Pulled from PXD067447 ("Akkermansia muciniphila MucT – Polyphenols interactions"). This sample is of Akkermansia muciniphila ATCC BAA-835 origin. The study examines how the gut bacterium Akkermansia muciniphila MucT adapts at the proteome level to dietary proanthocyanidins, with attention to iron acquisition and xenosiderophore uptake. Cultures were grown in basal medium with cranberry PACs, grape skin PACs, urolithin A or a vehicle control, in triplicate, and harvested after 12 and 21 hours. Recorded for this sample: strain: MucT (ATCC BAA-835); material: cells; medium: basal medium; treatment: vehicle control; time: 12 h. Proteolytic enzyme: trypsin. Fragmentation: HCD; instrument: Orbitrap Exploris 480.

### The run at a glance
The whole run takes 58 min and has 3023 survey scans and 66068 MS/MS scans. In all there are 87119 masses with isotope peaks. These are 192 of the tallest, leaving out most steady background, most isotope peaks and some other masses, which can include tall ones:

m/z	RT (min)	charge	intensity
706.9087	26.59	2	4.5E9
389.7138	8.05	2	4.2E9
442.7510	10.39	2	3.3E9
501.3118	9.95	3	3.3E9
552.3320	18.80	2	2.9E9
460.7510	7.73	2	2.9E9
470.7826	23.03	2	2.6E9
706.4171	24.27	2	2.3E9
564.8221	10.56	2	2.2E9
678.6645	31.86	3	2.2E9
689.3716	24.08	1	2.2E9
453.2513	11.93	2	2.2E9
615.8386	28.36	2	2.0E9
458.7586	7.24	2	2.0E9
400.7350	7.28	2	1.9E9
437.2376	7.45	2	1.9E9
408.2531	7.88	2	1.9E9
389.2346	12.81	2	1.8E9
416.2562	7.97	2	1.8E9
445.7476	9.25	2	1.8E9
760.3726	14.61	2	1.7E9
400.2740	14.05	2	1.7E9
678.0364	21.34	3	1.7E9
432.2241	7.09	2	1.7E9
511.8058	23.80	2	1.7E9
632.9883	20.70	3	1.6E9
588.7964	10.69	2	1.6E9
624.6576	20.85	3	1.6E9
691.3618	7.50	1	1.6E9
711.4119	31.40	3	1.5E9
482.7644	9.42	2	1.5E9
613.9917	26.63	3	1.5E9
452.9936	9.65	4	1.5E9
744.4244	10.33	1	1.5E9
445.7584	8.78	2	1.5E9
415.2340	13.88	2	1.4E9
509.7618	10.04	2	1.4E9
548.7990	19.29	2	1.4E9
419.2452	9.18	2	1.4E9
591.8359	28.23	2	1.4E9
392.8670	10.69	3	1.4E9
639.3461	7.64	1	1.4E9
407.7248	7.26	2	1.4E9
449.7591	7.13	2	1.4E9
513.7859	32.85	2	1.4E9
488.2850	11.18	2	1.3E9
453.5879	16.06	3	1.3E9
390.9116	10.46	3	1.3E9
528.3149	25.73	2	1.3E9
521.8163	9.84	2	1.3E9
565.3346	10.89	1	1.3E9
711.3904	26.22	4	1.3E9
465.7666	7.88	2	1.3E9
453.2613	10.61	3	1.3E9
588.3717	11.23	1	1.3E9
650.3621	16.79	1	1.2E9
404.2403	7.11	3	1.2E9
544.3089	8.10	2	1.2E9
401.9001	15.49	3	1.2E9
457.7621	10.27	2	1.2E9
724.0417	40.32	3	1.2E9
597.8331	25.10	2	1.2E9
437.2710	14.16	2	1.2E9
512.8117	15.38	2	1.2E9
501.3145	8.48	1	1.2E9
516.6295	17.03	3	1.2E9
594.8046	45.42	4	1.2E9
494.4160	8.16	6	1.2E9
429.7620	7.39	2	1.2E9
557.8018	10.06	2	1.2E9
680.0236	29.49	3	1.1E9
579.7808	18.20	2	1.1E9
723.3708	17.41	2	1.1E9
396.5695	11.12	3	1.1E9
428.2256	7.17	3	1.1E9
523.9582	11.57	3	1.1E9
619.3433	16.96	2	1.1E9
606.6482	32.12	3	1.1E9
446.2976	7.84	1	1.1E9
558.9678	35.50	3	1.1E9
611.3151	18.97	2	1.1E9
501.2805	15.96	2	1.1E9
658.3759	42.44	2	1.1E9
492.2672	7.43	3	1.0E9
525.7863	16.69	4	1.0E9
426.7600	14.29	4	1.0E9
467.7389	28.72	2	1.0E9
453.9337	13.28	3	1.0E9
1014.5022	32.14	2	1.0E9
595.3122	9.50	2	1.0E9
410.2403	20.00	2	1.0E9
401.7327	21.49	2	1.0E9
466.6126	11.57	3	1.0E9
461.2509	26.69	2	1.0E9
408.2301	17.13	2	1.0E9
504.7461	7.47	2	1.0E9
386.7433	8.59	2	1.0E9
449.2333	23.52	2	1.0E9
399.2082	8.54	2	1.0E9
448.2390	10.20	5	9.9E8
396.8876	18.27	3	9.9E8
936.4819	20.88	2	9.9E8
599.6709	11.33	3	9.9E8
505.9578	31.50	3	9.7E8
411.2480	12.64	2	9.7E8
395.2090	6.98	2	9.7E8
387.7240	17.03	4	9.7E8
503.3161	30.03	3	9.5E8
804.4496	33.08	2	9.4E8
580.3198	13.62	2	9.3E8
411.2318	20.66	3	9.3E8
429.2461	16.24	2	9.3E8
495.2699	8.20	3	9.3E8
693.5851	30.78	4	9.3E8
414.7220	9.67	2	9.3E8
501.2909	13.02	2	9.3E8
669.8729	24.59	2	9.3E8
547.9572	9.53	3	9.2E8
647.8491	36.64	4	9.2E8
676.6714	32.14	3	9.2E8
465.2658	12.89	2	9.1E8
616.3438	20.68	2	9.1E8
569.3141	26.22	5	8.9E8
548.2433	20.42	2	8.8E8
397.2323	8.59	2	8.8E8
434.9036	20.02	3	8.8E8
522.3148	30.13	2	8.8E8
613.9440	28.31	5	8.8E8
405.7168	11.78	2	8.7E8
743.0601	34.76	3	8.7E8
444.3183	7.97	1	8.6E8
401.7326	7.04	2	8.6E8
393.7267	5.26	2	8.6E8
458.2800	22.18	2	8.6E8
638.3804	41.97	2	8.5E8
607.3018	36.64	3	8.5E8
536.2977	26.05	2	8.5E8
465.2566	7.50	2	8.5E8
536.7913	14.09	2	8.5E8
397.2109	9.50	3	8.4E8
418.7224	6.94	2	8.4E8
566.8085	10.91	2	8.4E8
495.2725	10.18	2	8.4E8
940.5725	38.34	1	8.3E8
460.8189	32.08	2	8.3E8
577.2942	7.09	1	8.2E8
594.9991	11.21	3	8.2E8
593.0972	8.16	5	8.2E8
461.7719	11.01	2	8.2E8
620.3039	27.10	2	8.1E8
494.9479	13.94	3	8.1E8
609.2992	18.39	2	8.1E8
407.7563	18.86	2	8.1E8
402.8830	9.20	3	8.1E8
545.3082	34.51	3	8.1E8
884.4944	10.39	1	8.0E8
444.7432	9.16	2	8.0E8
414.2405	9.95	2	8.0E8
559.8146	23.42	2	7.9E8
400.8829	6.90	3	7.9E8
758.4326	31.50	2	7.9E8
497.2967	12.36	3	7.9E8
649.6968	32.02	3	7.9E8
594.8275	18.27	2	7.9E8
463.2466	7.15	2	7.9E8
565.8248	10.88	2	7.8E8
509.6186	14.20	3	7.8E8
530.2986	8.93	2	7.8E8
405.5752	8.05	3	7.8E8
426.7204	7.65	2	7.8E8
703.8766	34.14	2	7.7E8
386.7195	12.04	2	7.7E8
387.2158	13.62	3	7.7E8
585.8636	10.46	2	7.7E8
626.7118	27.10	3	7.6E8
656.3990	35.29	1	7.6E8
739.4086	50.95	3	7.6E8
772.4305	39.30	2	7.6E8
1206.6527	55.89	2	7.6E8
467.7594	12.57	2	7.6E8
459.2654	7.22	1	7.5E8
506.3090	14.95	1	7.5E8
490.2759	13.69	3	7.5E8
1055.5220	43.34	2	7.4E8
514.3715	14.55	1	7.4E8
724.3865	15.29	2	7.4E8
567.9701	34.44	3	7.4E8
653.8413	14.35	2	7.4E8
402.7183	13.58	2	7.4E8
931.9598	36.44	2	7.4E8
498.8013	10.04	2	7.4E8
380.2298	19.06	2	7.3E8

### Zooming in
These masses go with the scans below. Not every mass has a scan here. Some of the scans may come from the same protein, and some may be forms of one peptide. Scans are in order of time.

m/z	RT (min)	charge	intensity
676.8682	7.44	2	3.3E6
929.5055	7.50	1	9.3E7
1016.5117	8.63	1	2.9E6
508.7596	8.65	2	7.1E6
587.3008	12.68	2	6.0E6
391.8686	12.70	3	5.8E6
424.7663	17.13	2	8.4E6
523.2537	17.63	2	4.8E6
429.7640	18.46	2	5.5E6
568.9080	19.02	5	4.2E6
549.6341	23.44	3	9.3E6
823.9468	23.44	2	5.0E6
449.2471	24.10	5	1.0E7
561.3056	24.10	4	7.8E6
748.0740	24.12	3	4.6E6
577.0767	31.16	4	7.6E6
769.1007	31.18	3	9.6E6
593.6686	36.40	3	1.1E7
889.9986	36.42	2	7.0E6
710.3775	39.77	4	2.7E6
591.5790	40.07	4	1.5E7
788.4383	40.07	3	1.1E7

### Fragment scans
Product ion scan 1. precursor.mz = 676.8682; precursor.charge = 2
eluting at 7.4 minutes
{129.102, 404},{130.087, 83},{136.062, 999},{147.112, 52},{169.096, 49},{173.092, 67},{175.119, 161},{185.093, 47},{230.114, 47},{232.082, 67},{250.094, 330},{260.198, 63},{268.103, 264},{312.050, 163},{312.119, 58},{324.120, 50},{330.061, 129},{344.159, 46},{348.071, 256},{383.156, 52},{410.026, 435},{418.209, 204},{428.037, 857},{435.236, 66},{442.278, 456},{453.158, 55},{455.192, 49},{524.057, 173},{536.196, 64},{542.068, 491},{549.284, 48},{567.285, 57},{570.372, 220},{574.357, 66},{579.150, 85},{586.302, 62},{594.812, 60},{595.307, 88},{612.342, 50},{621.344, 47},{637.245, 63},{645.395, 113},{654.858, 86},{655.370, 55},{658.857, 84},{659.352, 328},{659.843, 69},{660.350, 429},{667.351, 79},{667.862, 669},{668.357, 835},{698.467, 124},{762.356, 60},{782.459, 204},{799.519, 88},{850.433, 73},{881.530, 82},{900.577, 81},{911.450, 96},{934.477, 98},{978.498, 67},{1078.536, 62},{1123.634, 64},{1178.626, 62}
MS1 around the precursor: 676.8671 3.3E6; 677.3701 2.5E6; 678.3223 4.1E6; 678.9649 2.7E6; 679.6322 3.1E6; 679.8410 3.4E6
Peak identities:
147.112,y1 +K
260.198,y2 +L
574.357,y5 +GEK
645.395,y6 +A
782.459,y7 +H
881.530,y8 +V
1123.634,y10 +NQ
230.114,b2 +QT
344.159,b3 +N
129.102,y1-H2O
130.087,y1-NH3
455.192,b4-NH3
762.356,b7-NH3
594.812,b11-H2O^2
595.307,b11-NH3^2
667.862,precursor-H2O^2
668.357,precursor-NH3^2
Matches:
- QTNQVHAGEKLK - very strong

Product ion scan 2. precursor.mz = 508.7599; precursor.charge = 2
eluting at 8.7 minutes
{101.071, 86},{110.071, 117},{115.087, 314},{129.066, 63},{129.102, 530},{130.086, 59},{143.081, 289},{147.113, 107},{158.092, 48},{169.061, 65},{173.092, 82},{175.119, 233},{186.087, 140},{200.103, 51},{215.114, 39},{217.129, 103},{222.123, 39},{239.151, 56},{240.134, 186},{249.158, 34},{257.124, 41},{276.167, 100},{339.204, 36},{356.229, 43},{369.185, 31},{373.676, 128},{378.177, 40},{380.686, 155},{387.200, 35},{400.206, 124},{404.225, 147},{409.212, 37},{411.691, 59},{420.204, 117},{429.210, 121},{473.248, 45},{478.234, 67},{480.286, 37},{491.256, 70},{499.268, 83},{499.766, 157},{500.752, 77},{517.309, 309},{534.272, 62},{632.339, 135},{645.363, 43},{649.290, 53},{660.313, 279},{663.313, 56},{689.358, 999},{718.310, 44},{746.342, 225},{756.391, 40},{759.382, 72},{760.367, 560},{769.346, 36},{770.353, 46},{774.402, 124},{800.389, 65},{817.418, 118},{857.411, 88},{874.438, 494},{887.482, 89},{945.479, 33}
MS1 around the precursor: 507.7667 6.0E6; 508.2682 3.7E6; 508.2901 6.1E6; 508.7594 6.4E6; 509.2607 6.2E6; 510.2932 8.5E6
Peak identities:
175.119,y1 +R
276.167,y2 +T
404.225,y3 +Q
517.309,y4 +L
632.339,y5 +D
689.358,y6 +G
817.418,y7 +Q
409.212,y7^2
874.438,y8 +G
945.479,y9 +A
143.081,b2 +AA
200.103,b3 +G
158.092,y1-NH3
387.200,y3-NH3
800.389,y7-NH3
400.206,y7-H2O^2
857.411,y8-NH3
429.210,y8-NH3^2
115.087,a2
129.066,internal AG
186.087,internal GQ
257.124,internal AGQ
101.071,Imm-Q
Matches:
- AAGQGDLQTR - very strong

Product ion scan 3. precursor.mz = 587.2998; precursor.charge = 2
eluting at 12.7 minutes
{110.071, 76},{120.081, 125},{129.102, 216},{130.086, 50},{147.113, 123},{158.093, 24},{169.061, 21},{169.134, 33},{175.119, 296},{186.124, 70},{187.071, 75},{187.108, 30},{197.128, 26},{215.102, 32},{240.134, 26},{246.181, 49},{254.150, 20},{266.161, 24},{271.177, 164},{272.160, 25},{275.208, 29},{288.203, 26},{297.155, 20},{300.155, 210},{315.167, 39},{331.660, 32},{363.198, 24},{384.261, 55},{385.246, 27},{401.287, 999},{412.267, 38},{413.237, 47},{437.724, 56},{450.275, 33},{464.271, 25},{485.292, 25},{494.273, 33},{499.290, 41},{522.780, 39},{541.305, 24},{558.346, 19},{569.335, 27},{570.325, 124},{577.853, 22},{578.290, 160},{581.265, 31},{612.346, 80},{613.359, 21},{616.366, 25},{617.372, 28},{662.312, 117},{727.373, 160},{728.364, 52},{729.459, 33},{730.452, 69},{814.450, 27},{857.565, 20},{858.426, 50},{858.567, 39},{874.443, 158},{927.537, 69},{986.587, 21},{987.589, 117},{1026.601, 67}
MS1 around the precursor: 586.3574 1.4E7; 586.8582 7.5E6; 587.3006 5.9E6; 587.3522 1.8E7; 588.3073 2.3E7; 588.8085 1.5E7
Peak identities:
147.113,y1 +K
275.208,y2 +K
412.267,y3 +H
541.305,y4 +E
612.346,y5 +A
727.373,y6 +D
874.443,y7 +F
437.724,y7^2
522.780,y9^2 +GL
187.071,b2 +EG
300.155,b3 +L
129.102,y1-H2O
130.086,y1-NH3
169.061,b2-H2O
272.160,a3
578.290,precursor-H2O^2
110.071,Imm-H
120.081,Imm-F
Matches:
- EGLFDAEHKK - very strong

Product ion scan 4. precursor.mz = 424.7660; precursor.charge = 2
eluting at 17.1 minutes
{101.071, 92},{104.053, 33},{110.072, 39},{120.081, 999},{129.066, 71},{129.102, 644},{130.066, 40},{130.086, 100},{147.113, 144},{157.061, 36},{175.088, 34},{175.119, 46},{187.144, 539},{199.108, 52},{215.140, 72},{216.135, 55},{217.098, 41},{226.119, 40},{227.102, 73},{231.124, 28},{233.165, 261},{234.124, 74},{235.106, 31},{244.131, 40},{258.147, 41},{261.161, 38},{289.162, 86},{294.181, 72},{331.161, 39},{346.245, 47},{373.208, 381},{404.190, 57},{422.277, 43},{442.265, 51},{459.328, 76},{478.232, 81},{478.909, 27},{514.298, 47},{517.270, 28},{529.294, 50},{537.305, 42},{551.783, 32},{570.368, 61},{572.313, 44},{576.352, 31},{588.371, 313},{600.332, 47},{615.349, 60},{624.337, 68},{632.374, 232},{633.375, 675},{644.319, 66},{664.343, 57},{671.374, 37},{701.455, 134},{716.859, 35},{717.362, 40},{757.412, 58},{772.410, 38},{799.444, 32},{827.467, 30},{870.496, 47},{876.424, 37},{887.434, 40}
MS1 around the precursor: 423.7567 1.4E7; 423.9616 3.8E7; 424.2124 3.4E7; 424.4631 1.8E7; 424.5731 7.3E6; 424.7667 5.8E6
Peak identities:
147.113,y1 +K
346.245,y3 +KA
459.328,y4 +L
588.371,y5 +E
701.455,y6 +L
261.161,b2 +FL
129.102,y1-H2O
130.086,y1-NH3
233.165,a2
442.265,internal ELKA
120.081,Imm-F
Matches:
- FLELKAK - very strong
Probable second peptide in the scan: AGGSKLLDGVPEK, charge 3, m/z 424.24; its peaks: b2 129.066, y3 373.208, b6 514.298, y5 529.294, y7 757.412, y8 870.496

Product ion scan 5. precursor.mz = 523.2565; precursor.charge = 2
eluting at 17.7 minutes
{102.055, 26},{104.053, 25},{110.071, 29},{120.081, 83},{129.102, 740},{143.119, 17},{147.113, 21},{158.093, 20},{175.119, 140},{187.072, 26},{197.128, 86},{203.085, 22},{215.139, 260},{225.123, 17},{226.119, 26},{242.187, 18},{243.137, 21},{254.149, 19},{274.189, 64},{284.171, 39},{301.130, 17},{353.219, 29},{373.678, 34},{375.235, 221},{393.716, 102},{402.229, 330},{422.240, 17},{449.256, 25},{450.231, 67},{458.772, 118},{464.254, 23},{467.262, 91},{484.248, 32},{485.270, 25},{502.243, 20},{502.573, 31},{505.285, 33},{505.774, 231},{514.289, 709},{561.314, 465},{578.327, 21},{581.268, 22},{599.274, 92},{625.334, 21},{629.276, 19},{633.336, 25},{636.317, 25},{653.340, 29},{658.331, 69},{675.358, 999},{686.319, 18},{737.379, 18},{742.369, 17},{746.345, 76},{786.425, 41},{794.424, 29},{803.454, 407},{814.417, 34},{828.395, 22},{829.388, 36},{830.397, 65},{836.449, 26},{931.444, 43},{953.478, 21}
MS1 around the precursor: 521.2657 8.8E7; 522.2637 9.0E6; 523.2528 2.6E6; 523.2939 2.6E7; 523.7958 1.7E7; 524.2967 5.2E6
Compared with scan 3, this peptide measures about 128.09 Da lighter. Shared peaks include that scan's b2 and y1. Moved by the same mass, divided by the ion's charge: that scan's y5 to 484.248 (y4 here), y6 to 599.274 (y5 here), y7 to 746.345 (y6 here), y7^2 to 373.678 (y6^2 here).
Peak identities:
147.113,y1 +K
284.171,y2 +H
484.248,y4 +AE
599.274,y5 +D
746.345,y6 +F
373.678,y6^2
187.072,b2 +EG
129.102,y1-H2O
581.268,y5-H2O
102.055,a1
110.071,Imm-H
120.081,Imm-F
Matches:
- EGLFDAEHK - strong
Probable second peptide in the scan: ELKNWTVR, charge 2, m/z 523.29; its peaks: y1 175.119, y2 274.189, y3 375.235, b4 485.270, y4 561.314, y5 675.358, y6 803.454

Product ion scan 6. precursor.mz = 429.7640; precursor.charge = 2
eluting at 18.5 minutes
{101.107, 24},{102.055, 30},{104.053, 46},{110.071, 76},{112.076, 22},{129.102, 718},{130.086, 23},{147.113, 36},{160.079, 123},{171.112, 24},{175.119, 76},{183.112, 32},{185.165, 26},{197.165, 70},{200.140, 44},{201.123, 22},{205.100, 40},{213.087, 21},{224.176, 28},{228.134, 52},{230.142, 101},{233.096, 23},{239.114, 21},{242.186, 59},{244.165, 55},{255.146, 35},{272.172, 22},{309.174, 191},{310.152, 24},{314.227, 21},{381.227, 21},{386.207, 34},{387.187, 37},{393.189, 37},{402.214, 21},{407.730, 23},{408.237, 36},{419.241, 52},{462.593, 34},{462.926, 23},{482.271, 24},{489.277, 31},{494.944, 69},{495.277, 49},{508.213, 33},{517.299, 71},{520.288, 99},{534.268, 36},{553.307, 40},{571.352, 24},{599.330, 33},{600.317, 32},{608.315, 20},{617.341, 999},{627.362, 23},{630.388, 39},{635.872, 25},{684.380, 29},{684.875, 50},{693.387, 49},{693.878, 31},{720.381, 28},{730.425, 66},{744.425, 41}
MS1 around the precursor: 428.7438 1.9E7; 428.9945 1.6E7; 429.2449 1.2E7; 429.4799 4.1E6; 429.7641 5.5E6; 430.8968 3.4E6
Peak identities:
175.119,y1 +R
272.172,y2 +P
419.241,y3 +F
520.288,y4 +T
617.341,y5 +P
309.174,y5^2
730.425,y6 +I
242.186,b2 +KI
255.146,y2-NH3
402.214,y3-NH3
599.330,y5-H2O
600.317,y5-NH3
224.176,b2-H2O
101.107,a1
Matches:
- KIPTFPR - very strong
Probable second peptide in the scan: YRVDGKLVEVATHPK, charge 4, m/z 428.75; its peaks: y1 147.113, y2 244.165, y3 381.227, y4 482.271, b4 534.268, y5 553.307

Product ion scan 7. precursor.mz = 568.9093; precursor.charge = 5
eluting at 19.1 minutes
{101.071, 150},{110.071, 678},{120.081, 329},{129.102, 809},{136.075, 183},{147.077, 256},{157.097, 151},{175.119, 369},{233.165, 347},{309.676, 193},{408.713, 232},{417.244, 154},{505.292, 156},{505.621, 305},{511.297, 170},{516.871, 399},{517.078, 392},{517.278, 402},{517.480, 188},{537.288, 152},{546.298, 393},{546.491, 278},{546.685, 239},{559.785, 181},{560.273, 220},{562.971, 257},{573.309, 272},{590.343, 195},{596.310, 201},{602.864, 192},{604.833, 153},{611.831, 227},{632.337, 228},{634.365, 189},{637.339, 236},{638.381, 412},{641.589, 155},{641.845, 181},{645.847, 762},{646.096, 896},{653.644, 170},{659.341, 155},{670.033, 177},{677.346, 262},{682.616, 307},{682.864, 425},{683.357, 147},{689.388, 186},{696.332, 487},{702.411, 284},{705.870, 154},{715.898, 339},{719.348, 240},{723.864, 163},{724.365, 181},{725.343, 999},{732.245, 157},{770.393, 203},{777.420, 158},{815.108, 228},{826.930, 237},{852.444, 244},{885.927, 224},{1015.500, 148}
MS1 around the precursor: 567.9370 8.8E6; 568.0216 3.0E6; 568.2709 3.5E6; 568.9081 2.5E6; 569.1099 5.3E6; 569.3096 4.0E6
Peak identities:
175.119,y1 +R
573.309,y9^2
637.339,y10^2 +Q
705.870,y11^2 +H
770.393,y12^2 +E
826.930,y13^2 +L
632.337,y15^3 +NK
670.033,y16^3 +I
815.108,y20^3
715.898,b12^2
1015.500,y8-NH3
408.713,b7-NH3^2
233.165,a2
101.071,Imm-Q
110.071,Imm-H
120.081,Imm-F
Matches:
- IFHNALHINKLEHQLQMRHPAHR - strong

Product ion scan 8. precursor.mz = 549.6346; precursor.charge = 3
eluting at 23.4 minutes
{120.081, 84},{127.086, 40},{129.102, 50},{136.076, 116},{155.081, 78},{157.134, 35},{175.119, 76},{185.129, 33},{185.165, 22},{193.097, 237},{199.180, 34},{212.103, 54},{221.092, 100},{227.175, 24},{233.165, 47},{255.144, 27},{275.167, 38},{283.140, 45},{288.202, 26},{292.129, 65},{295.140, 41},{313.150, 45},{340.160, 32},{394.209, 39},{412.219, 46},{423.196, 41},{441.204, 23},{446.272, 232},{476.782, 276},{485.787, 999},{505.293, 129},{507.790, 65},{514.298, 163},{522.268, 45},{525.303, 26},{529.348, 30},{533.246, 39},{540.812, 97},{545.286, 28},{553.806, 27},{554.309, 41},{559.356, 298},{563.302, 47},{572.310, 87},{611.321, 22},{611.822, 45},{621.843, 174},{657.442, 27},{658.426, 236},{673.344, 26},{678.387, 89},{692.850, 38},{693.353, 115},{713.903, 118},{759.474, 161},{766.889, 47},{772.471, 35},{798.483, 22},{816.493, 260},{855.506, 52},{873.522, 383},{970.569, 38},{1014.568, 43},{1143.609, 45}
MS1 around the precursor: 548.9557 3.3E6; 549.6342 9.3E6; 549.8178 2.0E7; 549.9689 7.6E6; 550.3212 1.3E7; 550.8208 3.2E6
Peak identities:
175.119,y1 +R
288.202,y2 +I
529.348,y4 +QL
657.442,y5 +K
772.471,y6 +D
1014.568,y8 +NQ
507.790,y8^2
1143.609,y9 +E
572.310,y9^2
621.843,y10^2 +V
678.387,y11^2 +L
713.903,y12^2 +A
221.092,b2 +GY
292.129,b3 +A
563.302,y9-H2O^2
193.097,a2
136.076,Imm-Y
Matches:
- GYALVENQDKQLIR - very strong
Probable second peptide in the scan: AGPGGTVIGTLR, charge 2, m/z 549.82; its peaks: b4 283.140, b5 340.160, y4 446.272, y5 559.356, y6 658.426, y7 759.474, y8 816.493, y10 970.569

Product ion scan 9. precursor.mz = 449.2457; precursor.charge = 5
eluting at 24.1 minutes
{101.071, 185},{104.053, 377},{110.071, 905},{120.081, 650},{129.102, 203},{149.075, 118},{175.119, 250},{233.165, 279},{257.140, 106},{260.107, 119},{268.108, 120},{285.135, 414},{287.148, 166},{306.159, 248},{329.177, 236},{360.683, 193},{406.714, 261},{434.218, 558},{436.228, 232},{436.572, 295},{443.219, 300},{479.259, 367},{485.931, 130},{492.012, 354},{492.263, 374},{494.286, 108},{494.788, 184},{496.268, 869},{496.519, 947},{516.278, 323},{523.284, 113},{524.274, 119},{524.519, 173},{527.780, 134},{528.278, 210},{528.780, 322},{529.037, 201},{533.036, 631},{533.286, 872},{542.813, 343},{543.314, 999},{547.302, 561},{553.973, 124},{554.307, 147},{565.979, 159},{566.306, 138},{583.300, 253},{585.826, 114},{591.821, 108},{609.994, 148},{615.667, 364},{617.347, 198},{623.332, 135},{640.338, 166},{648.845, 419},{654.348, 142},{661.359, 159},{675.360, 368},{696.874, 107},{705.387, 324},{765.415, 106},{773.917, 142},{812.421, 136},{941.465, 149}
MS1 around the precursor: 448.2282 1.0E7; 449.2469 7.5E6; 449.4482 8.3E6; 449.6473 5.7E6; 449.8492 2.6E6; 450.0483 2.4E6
Against scan 7, this peptide measures about 598.32 Da lighter. Shared peaks include scan 7's y1. Shifted by that mass, divided by the ion's charge: that scan's y11^2 to 406.714 (y6^2 here), y13^2 to 527.780 (y8^2 here), y20^3 to 615.667 (y15^3 here).
Peak identities:
175.119,y1 +R
306.159,y2 +M
434.218,y3 +Q
547.302,y4 +L
675.360,y5 +Q
812.421,y6 +H
406.714,y6^2
941.465,y7 +E
527.780,y8^2 +L
591.821,y9^2 +K
648.845,y10^2 +N
705.387,y11^2 +I
773.917,y12^2 +H
516.278,y12^3
553.973,y13^3 +L
615.667,y15^3 +NA
661.359,y16^3 +H
583.300,b5
523.284,b13^3
565.979,b14^3 +Q
640.338,y10-NH3^2
696.874,y11-NH3^2
765.415,y12-NH3^2
585.826,b10-H2O^2
233.165,a2
257.140,internal FH-CO
260.107,internal QM
285.135,internal FH
436.228,internal HNAL
101.071,Imm-Q
104.053,Imm-M
110.071,Imm-H
120.081,Imm-F
554.307,y13^3 13C
Matches:
- IFHNALHINKLEHQLQMR - very strong

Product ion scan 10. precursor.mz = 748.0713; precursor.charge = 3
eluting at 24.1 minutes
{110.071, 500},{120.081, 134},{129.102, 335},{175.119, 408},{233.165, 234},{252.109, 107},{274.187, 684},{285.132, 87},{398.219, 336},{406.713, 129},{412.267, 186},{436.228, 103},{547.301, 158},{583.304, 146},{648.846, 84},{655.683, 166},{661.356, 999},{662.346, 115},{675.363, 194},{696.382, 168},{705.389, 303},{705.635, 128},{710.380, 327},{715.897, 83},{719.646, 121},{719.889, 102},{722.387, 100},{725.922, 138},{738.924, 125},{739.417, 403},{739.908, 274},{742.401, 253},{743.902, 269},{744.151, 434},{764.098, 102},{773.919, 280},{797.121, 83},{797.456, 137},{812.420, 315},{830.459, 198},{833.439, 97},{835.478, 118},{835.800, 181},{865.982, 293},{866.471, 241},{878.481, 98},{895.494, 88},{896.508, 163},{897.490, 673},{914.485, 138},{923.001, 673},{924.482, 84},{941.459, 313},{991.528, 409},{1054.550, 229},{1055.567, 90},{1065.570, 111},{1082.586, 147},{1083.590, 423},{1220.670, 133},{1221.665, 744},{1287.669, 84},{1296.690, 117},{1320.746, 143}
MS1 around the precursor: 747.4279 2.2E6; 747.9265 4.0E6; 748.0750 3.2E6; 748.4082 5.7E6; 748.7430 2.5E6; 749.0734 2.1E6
The same neutral mass as scan 9, at another charge and at about the same time. The peaks in common include scan 9's y5, y6, y6^2, y7, y10^2, y11^2, y12^2 and y16^3.
Peak identities:
175.119,y1 +R
547.301,y4 +LQM
675.363,y5 +Q
812.420,y6 +H
406.713,y6^2
941.459,y7 +E
1054.550,y8 +L
1296.690,y10 +NK
648.846,y10^2
705.389,y11^2 +I
773.919,y12^2 +H
830.459,y13^2 +L
865.982,y14^2 +A
923.001,y15^2 +N
991.528,y16^2 +H
661.356,y16^3
710.380,y17^3 +F
398.219,b3 +IFH
583.304,b5 +NA
696.382,b6 +L
833.439,b7 +H
715.897,b12^2
914.485,y15-NH3^2
233.165,a2
742.401,precursor-NH3^3
252.109,internal HN
436.228,internal HNAL
110.071,Imm-H
120.081,Imm-F
Matches:
- IFHNALHINKLEHQLQMR - very strong

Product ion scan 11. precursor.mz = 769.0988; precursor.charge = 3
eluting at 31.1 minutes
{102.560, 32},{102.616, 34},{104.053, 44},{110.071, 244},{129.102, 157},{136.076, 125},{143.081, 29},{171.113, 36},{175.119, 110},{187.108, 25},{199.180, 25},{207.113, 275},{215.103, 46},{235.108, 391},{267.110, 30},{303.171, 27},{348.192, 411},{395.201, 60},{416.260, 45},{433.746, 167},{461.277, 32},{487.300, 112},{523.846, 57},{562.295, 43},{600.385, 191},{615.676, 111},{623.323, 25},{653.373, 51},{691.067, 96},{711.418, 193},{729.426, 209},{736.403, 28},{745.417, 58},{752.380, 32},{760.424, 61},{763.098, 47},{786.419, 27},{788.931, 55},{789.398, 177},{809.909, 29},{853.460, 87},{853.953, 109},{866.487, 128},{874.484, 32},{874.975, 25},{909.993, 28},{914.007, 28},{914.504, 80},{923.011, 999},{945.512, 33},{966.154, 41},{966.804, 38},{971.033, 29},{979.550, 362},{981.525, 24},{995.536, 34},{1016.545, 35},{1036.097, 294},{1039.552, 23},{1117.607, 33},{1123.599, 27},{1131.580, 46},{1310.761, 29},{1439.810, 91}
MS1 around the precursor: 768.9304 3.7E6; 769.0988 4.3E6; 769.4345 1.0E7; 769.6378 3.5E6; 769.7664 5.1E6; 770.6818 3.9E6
Peak identities:
175.119,y1 +R
416.260,y4 +AAV
487.300,y5 +A
600.385,y6 +I
729.426,y7 +E
866.487,y8 +H
433.746,y8^2
995.536,y9 +E
1123.599,y11 +GA
562.295,y11^2
874.484,y17^2
923.011,y18^2 +P
979.550,y19^2 +L
653.373,y19^3
1036.097,y20^2 +L
691.067,y20^3
745.417,y21^3 +Y
235.108,b2 +AY
348.192,b3 +L
461.277,b4 +L
1310.761,b13
1439.810,b14 +E
788.931,b15^2 +H
853.460,b16^2 +E
909.993,b17^2 +I
945.512,b18^2 +A
1016.545,b20^2 +AA
711.418,y7-H2O
914.007,y18-H2O^2
914.504,y18-NH3^2
971.033,y19-NH3^2
207.113,a2
763.098,precursor-H2O^3
143.081,internal AA
171.113,internal AV
267.110,internal EH
110.071,Imm-H
136.076,Imm-Y
Matches:
- AYLLPIRVQGAGAEHEIAAAVR - very strong

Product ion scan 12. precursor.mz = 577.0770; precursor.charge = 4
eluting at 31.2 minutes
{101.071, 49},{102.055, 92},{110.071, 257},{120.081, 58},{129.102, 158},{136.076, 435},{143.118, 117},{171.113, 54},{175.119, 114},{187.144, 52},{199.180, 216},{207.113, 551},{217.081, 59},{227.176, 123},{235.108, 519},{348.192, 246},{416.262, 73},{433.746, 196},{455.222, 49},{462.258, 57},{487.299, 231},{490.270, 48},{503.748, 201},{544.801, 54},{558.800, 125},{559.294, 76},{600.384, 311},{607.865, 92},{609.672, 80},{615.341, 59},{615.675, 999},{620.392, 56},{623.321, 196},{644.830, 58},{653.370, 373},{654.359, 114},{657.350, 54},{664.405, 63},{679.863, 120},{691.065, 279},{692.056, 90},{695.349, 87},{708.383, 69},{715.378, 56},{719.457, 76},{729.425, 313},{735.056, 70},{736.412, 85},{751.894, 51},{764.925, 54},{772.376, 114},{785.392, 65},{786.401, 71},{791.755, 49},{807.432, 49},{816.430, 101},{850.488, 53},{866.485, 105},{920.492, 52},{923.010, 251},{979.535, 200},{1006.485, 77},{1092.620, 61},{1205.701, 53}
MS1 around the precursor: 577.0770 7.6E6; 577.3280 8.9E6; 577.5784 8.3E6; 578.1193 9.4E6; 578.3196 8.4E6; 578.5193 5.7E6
Same neutral mass as scan 11, in a different charge state and at about the same time. The peaks in common include that scan's y5, y6, y7, y8, y8^2, y18^2, y19^3 and y20^3.
Peak identities:
175.119,y1 +R
416.262,y4 +AAV
487.299,y5 +A
600.384,y6 +I
729.425,y7 +E
866.485,y8 +H
433.746,y8^2
923.010,y18^2
615.675,y18^3
653.370,y19^3 +L
691.065,y20^3 +L
235.108,b2 +AY
348.192,b3 +L
654.359,b19^3
207.113,a2
143.118,internal AV-CO
171.113,internal AV
199.180,internal LL-CO
227.176,internal LL
101.071,Imm-Q
102.055,Imm-E
110.071,Imm-H
136.076,Imm-Y
Matches:
- AYLLPIRVQGAGAEHEIAAAVR - strong

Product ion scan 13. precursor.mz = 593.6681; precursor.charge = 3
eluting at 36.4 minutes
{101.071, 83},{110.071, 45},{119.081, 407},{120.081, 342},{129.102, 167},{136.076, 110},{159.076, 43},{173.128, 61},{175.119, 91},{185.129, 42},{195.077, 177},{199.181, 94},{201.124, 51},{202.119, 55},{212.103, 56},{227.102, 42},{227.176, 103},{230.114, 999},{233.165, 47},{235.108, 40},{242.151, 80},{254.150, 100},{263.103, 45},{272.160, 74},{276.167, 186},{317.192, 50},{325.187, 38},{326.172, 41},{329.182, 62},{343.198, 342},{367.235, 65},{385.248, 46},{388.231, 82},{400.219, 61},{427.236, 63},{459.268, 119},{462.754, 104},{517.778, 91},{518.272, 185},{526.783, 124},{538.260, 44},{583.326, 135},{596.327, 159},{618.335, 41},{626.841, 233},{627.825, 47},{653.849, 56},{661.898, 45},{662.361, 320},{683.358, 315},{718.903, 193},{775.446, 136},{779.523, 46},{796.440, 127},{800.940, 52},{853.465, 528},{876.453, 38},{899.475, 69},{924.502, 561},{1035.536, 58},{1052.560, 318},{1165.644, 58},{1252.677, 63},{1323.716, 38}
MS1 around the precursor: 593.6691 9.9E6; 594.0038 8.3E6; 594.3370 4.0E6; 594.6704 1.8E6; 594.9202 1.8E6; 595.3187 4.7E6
Peak identities:
175.119,y1 +R
317.192,y3 +AA
388.231,y4 +A
459.268,y5 +A
596.327,y6 +H
683.358,y7 +S
796.440,y8 +L
853.465,y9 +G
427.236,y9^2
924.502,y10 +A
462.754,y10^2
1052.560,y11 +Q
526.783,y11^2
1165.644,y12 +L
583.326,y12^2
1252.677,y13 +S
626.841,y13^2
1323.716,y14 +A
662.361,y14^2
718.903,y15^2 +L
775.446,y16^2 +L
230.114,b2 +TQ
343.198,b3 +L
1035.536,y11-NH3
517.778,y11-H2O^2
518.272,y11-NH3^2
618.335,y13-NH3^2
653.849,y14-NH3^2
212.103,b2-H2O
325.187,b3-H2O
326.172,b3-NH3
202.119,a2
159.076,internal AS
173.128,internal SL-CO
185.129,internal LA
199.181,internal LL-CO
201.124,internal SL
227.176,internal LL
242.151,internal QL
254.150,internal LAS-H2O
272.160,internal LAS
329.182,internal SLQ
400.219,internal ASLQ
101.071,Imm-Q
110.071,Imm-H
Matches:
- TQLLASLQAGLSHAAAAR - very strong

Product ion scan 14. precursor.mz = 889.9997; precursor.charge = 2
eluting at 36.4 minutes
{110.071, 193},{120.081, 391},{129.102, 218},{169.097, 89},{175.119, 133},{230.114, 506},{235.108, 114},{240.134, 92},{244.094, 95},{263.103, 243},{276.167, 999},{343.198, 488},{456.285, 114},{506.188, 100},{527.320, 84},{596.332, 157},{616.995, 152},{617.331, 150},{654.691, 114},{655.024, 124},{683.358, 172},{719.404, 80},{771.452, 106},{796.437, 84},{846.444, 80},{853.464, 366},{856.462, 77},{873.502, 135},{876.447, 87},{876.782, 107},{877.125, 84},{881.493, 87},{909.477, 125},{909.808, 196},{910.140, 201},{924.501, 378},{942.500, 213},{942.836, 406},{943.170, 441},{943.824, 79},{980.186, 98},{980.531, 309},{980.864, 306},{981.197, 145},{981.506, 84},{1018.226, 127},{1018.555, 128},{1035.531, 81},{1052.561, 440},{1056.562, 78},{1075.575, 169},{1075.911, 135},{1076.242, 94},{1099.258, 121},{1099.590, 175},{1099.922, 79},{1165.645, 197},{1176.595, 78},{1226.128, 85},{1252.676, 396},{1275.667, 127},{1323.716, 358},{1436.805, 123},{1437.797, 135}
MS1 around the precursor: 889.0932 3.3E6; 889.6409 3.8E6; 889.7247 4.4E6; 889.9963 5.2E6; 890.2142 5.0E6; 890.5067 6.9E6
Same neutral mass as scan 13, in a different charge state and at about the same time. The peaks in common include that scan's y7, y8, y9, y10, y11, y12, y13 and y14.
Peak identities:
175.119,y1 +R
596.332,y6
683.358,y7 +S
796.437,y8 +L
853.464,y9 +G
924.501,y10 +A
1052.561,y11 +Q
1165.645,y12 +L
1252.676,y13 +S
1323.716,y14 +A
1436.805,y15 +L
230.114,b2 +TQ
343.198,b3 +L
456.285,b4 +L
527.320,b5 +A
1035.531,y11-NH3
881.493,precursor-NH3^2
110.071,Imm-H
1437.797,y15 13C
Matches:
- TQLLASLQAGLSHAAAAR - very strong

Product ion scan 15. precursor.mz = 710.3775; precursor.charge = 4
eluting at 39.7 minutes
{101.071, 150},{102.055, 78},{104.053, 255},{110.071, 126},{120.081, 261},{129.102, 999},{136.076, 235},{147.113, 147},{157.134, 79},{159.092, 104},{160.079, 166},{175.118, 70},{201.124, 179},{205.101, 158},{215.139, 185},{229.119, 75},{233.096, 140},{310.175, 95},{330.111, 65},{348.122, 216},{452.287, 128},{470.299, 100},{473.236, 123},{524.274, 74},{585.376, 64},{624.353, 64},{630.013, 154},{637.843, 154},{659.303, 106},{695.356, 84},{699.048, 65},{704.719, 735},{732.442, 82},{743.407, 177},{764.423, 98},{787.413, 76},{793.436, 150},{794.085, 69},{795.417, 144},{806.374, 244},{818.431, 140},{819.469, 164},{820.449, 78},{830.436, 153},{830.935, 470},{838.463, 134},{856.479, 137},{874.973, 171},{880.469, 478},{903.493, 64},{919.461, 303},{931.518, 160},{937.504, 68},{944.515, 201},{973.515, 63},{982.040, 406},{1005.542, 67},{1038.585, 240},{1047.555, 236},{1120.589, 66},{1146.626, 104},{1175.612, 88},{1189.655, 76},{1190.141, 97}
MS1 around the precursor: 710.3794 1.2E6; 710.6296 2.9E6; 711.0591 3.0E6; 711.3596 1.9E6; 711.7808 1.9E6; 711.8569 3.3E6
Peak identities:
175.118,y1 +R
743.407,y6
830.436,y7 +S
818.431,y14^2
874.973,y15^2 +I
931.518,y16^2 +L
982.040,y17^2 +T
1038.585,y18^2 +L
764.423,y20^3 +SQ
1189.655,y21^2 +S
793.436,y21^3
233.096,b2 +MT
348.122,b3 +D
973.515,y17-NH3^2
330.111,b3-H2O
205.101,a2
101.071,Imm-Q
102.055,Imm-E
104.053,Imm-M
110.071,Imm-H
Matches:
- MTDLSSQLTLIQARLEAHSPEQTLR - very strong

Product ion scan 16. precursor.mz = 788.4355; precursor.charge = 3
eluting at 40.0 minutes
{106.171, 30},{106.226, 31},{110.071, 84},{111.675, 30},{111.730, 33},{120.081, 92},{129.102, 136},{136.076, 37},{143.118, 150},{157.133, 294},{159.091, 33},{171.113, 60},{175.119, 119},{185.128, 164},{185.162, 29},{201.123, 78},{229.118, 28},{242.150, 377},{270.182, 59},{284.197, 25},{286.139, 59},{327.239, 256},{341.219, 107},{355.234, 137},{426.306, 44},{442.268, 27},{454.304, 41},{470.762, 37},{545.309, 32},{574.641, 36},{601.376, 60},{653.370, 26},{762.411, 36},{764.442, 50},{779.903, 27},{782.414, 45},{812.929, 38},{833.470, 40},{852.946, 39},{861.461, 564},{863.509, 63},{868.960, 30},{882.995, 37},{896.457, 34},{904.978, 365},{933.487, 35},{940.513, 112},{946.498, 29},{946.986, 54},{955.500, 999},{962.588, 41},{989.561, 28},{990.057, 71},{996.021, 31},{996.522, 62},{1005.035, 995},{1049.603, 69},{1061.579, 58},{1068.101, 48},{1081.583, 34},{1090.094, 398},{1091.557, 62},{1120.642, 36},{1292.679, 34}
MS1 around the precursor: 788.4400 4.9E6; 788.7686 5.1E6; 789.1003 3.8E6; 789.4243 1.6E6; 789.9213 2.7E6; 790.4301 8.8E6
Peak identities:
175.119,y1 +R
653.370,y5
940.513,y7 +MR
470.762,y7^2
762.411,y13^2
812.929,y14^2 +T
861.461,y15^2 +P
904.978,y16^2 +S
955.500,y17^2 +T
1005.035,y18^2 +V
1061.579,y19^2 +I
1090.094,y20^2 +G
185.128,b2 +AI
242.150,b3 +G
355.234,b4 +I
454.304,b5 +V
852.946,y15-NH3^2
896.457,y16-NH3^2
946.498,y17-H2O^2
946.986,y17-NH3^2
996.021,y18-H2O^2
996.522,y18-NH3^2
1081.583,y20-NH3^2
1049.603,b12-H2O
157.133,a2
327.239,a4
426.306,a5
143.118,internal IG-CO
171.113,internal IG
201.123,internal VT
270.182,internal GIV
284.197,internal IGI
341.219,internal VIQ
110.071,Imm-H
Matches:
- AIGIVTSPTGAVIQDMRHVLER - very strong
Probable second peptide in the scan: GDLGDASVVYPLLMK, charge 2, m/z 789.42; its peaks: b3 286.139, y5 601.376, y6 764.442, y7 863.509, y10 1120.642

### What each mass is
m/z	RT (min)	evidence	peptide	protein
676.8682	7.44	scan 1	QTNQVHAGEKLK	xseA
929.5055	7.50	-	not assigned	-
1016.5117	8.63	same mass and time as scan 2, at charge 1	AAGQGDLQTR	xseA
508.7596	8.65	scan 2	AAGQGDLQTR	xseA
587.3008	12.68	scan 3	EGLFDAEHKK	xseA
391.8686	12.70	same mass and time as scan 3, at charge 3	EGLFDAEHKK	xseA
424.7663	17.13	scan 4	FLELKAK	xseA
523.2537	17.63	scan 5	EGLFDAEHK	xseA
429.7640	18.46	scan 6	KIPTFPR	xseA
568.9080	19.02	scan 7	IFHNALHINKLEHQLQMRHPAHR	xseA
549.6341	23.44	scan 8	GYALVENQDKQLIR	xseA
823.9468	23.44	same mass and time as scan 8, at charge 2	GYALVENQDKQLIR	xseA
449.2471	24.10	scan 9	IFHNALHINKLEHQLQMR	xseA
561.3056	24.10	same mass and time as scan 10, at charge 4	IFHNALHINKLEHQLQMR	xseA
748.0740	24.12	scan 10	IFHNALHINKLEHQLQMR	xseA
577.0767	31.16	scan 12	AYLLPIRVQGAGAEHEIAAAVR	xseA
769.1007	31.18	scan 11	AYLLPIRVQGAGAEHEIAAAVR	xseA
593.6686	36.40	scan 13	TQLLASLQAGLSHAAAAR	xseA
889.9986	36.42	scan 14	TQLLASLQAGLSHAAAAR	xseA
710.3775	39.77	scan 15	MTDLSSQLTLIQARLEAHSPEQTLR	xseA
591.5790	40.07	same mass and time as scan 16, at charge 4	AIGIVTSPTGAVIQDMRHVLER	xseA
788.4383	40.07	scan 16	AIGIVTSPTGAVIQDMRHVLER	xseA

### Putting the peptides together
- Scans 1, 2, 3, 4, 5, 6, 7, 8, 9, 10, 11, 12, 13, 14, 15 and 16: 13 peptides of Exodeoxyribonuclease 7 large subunit (xseA, B2UMI1). These scans cover residues 108-124, 128-166, 173-194, 342-364, 369-411 and 413-438 of its 454 residues.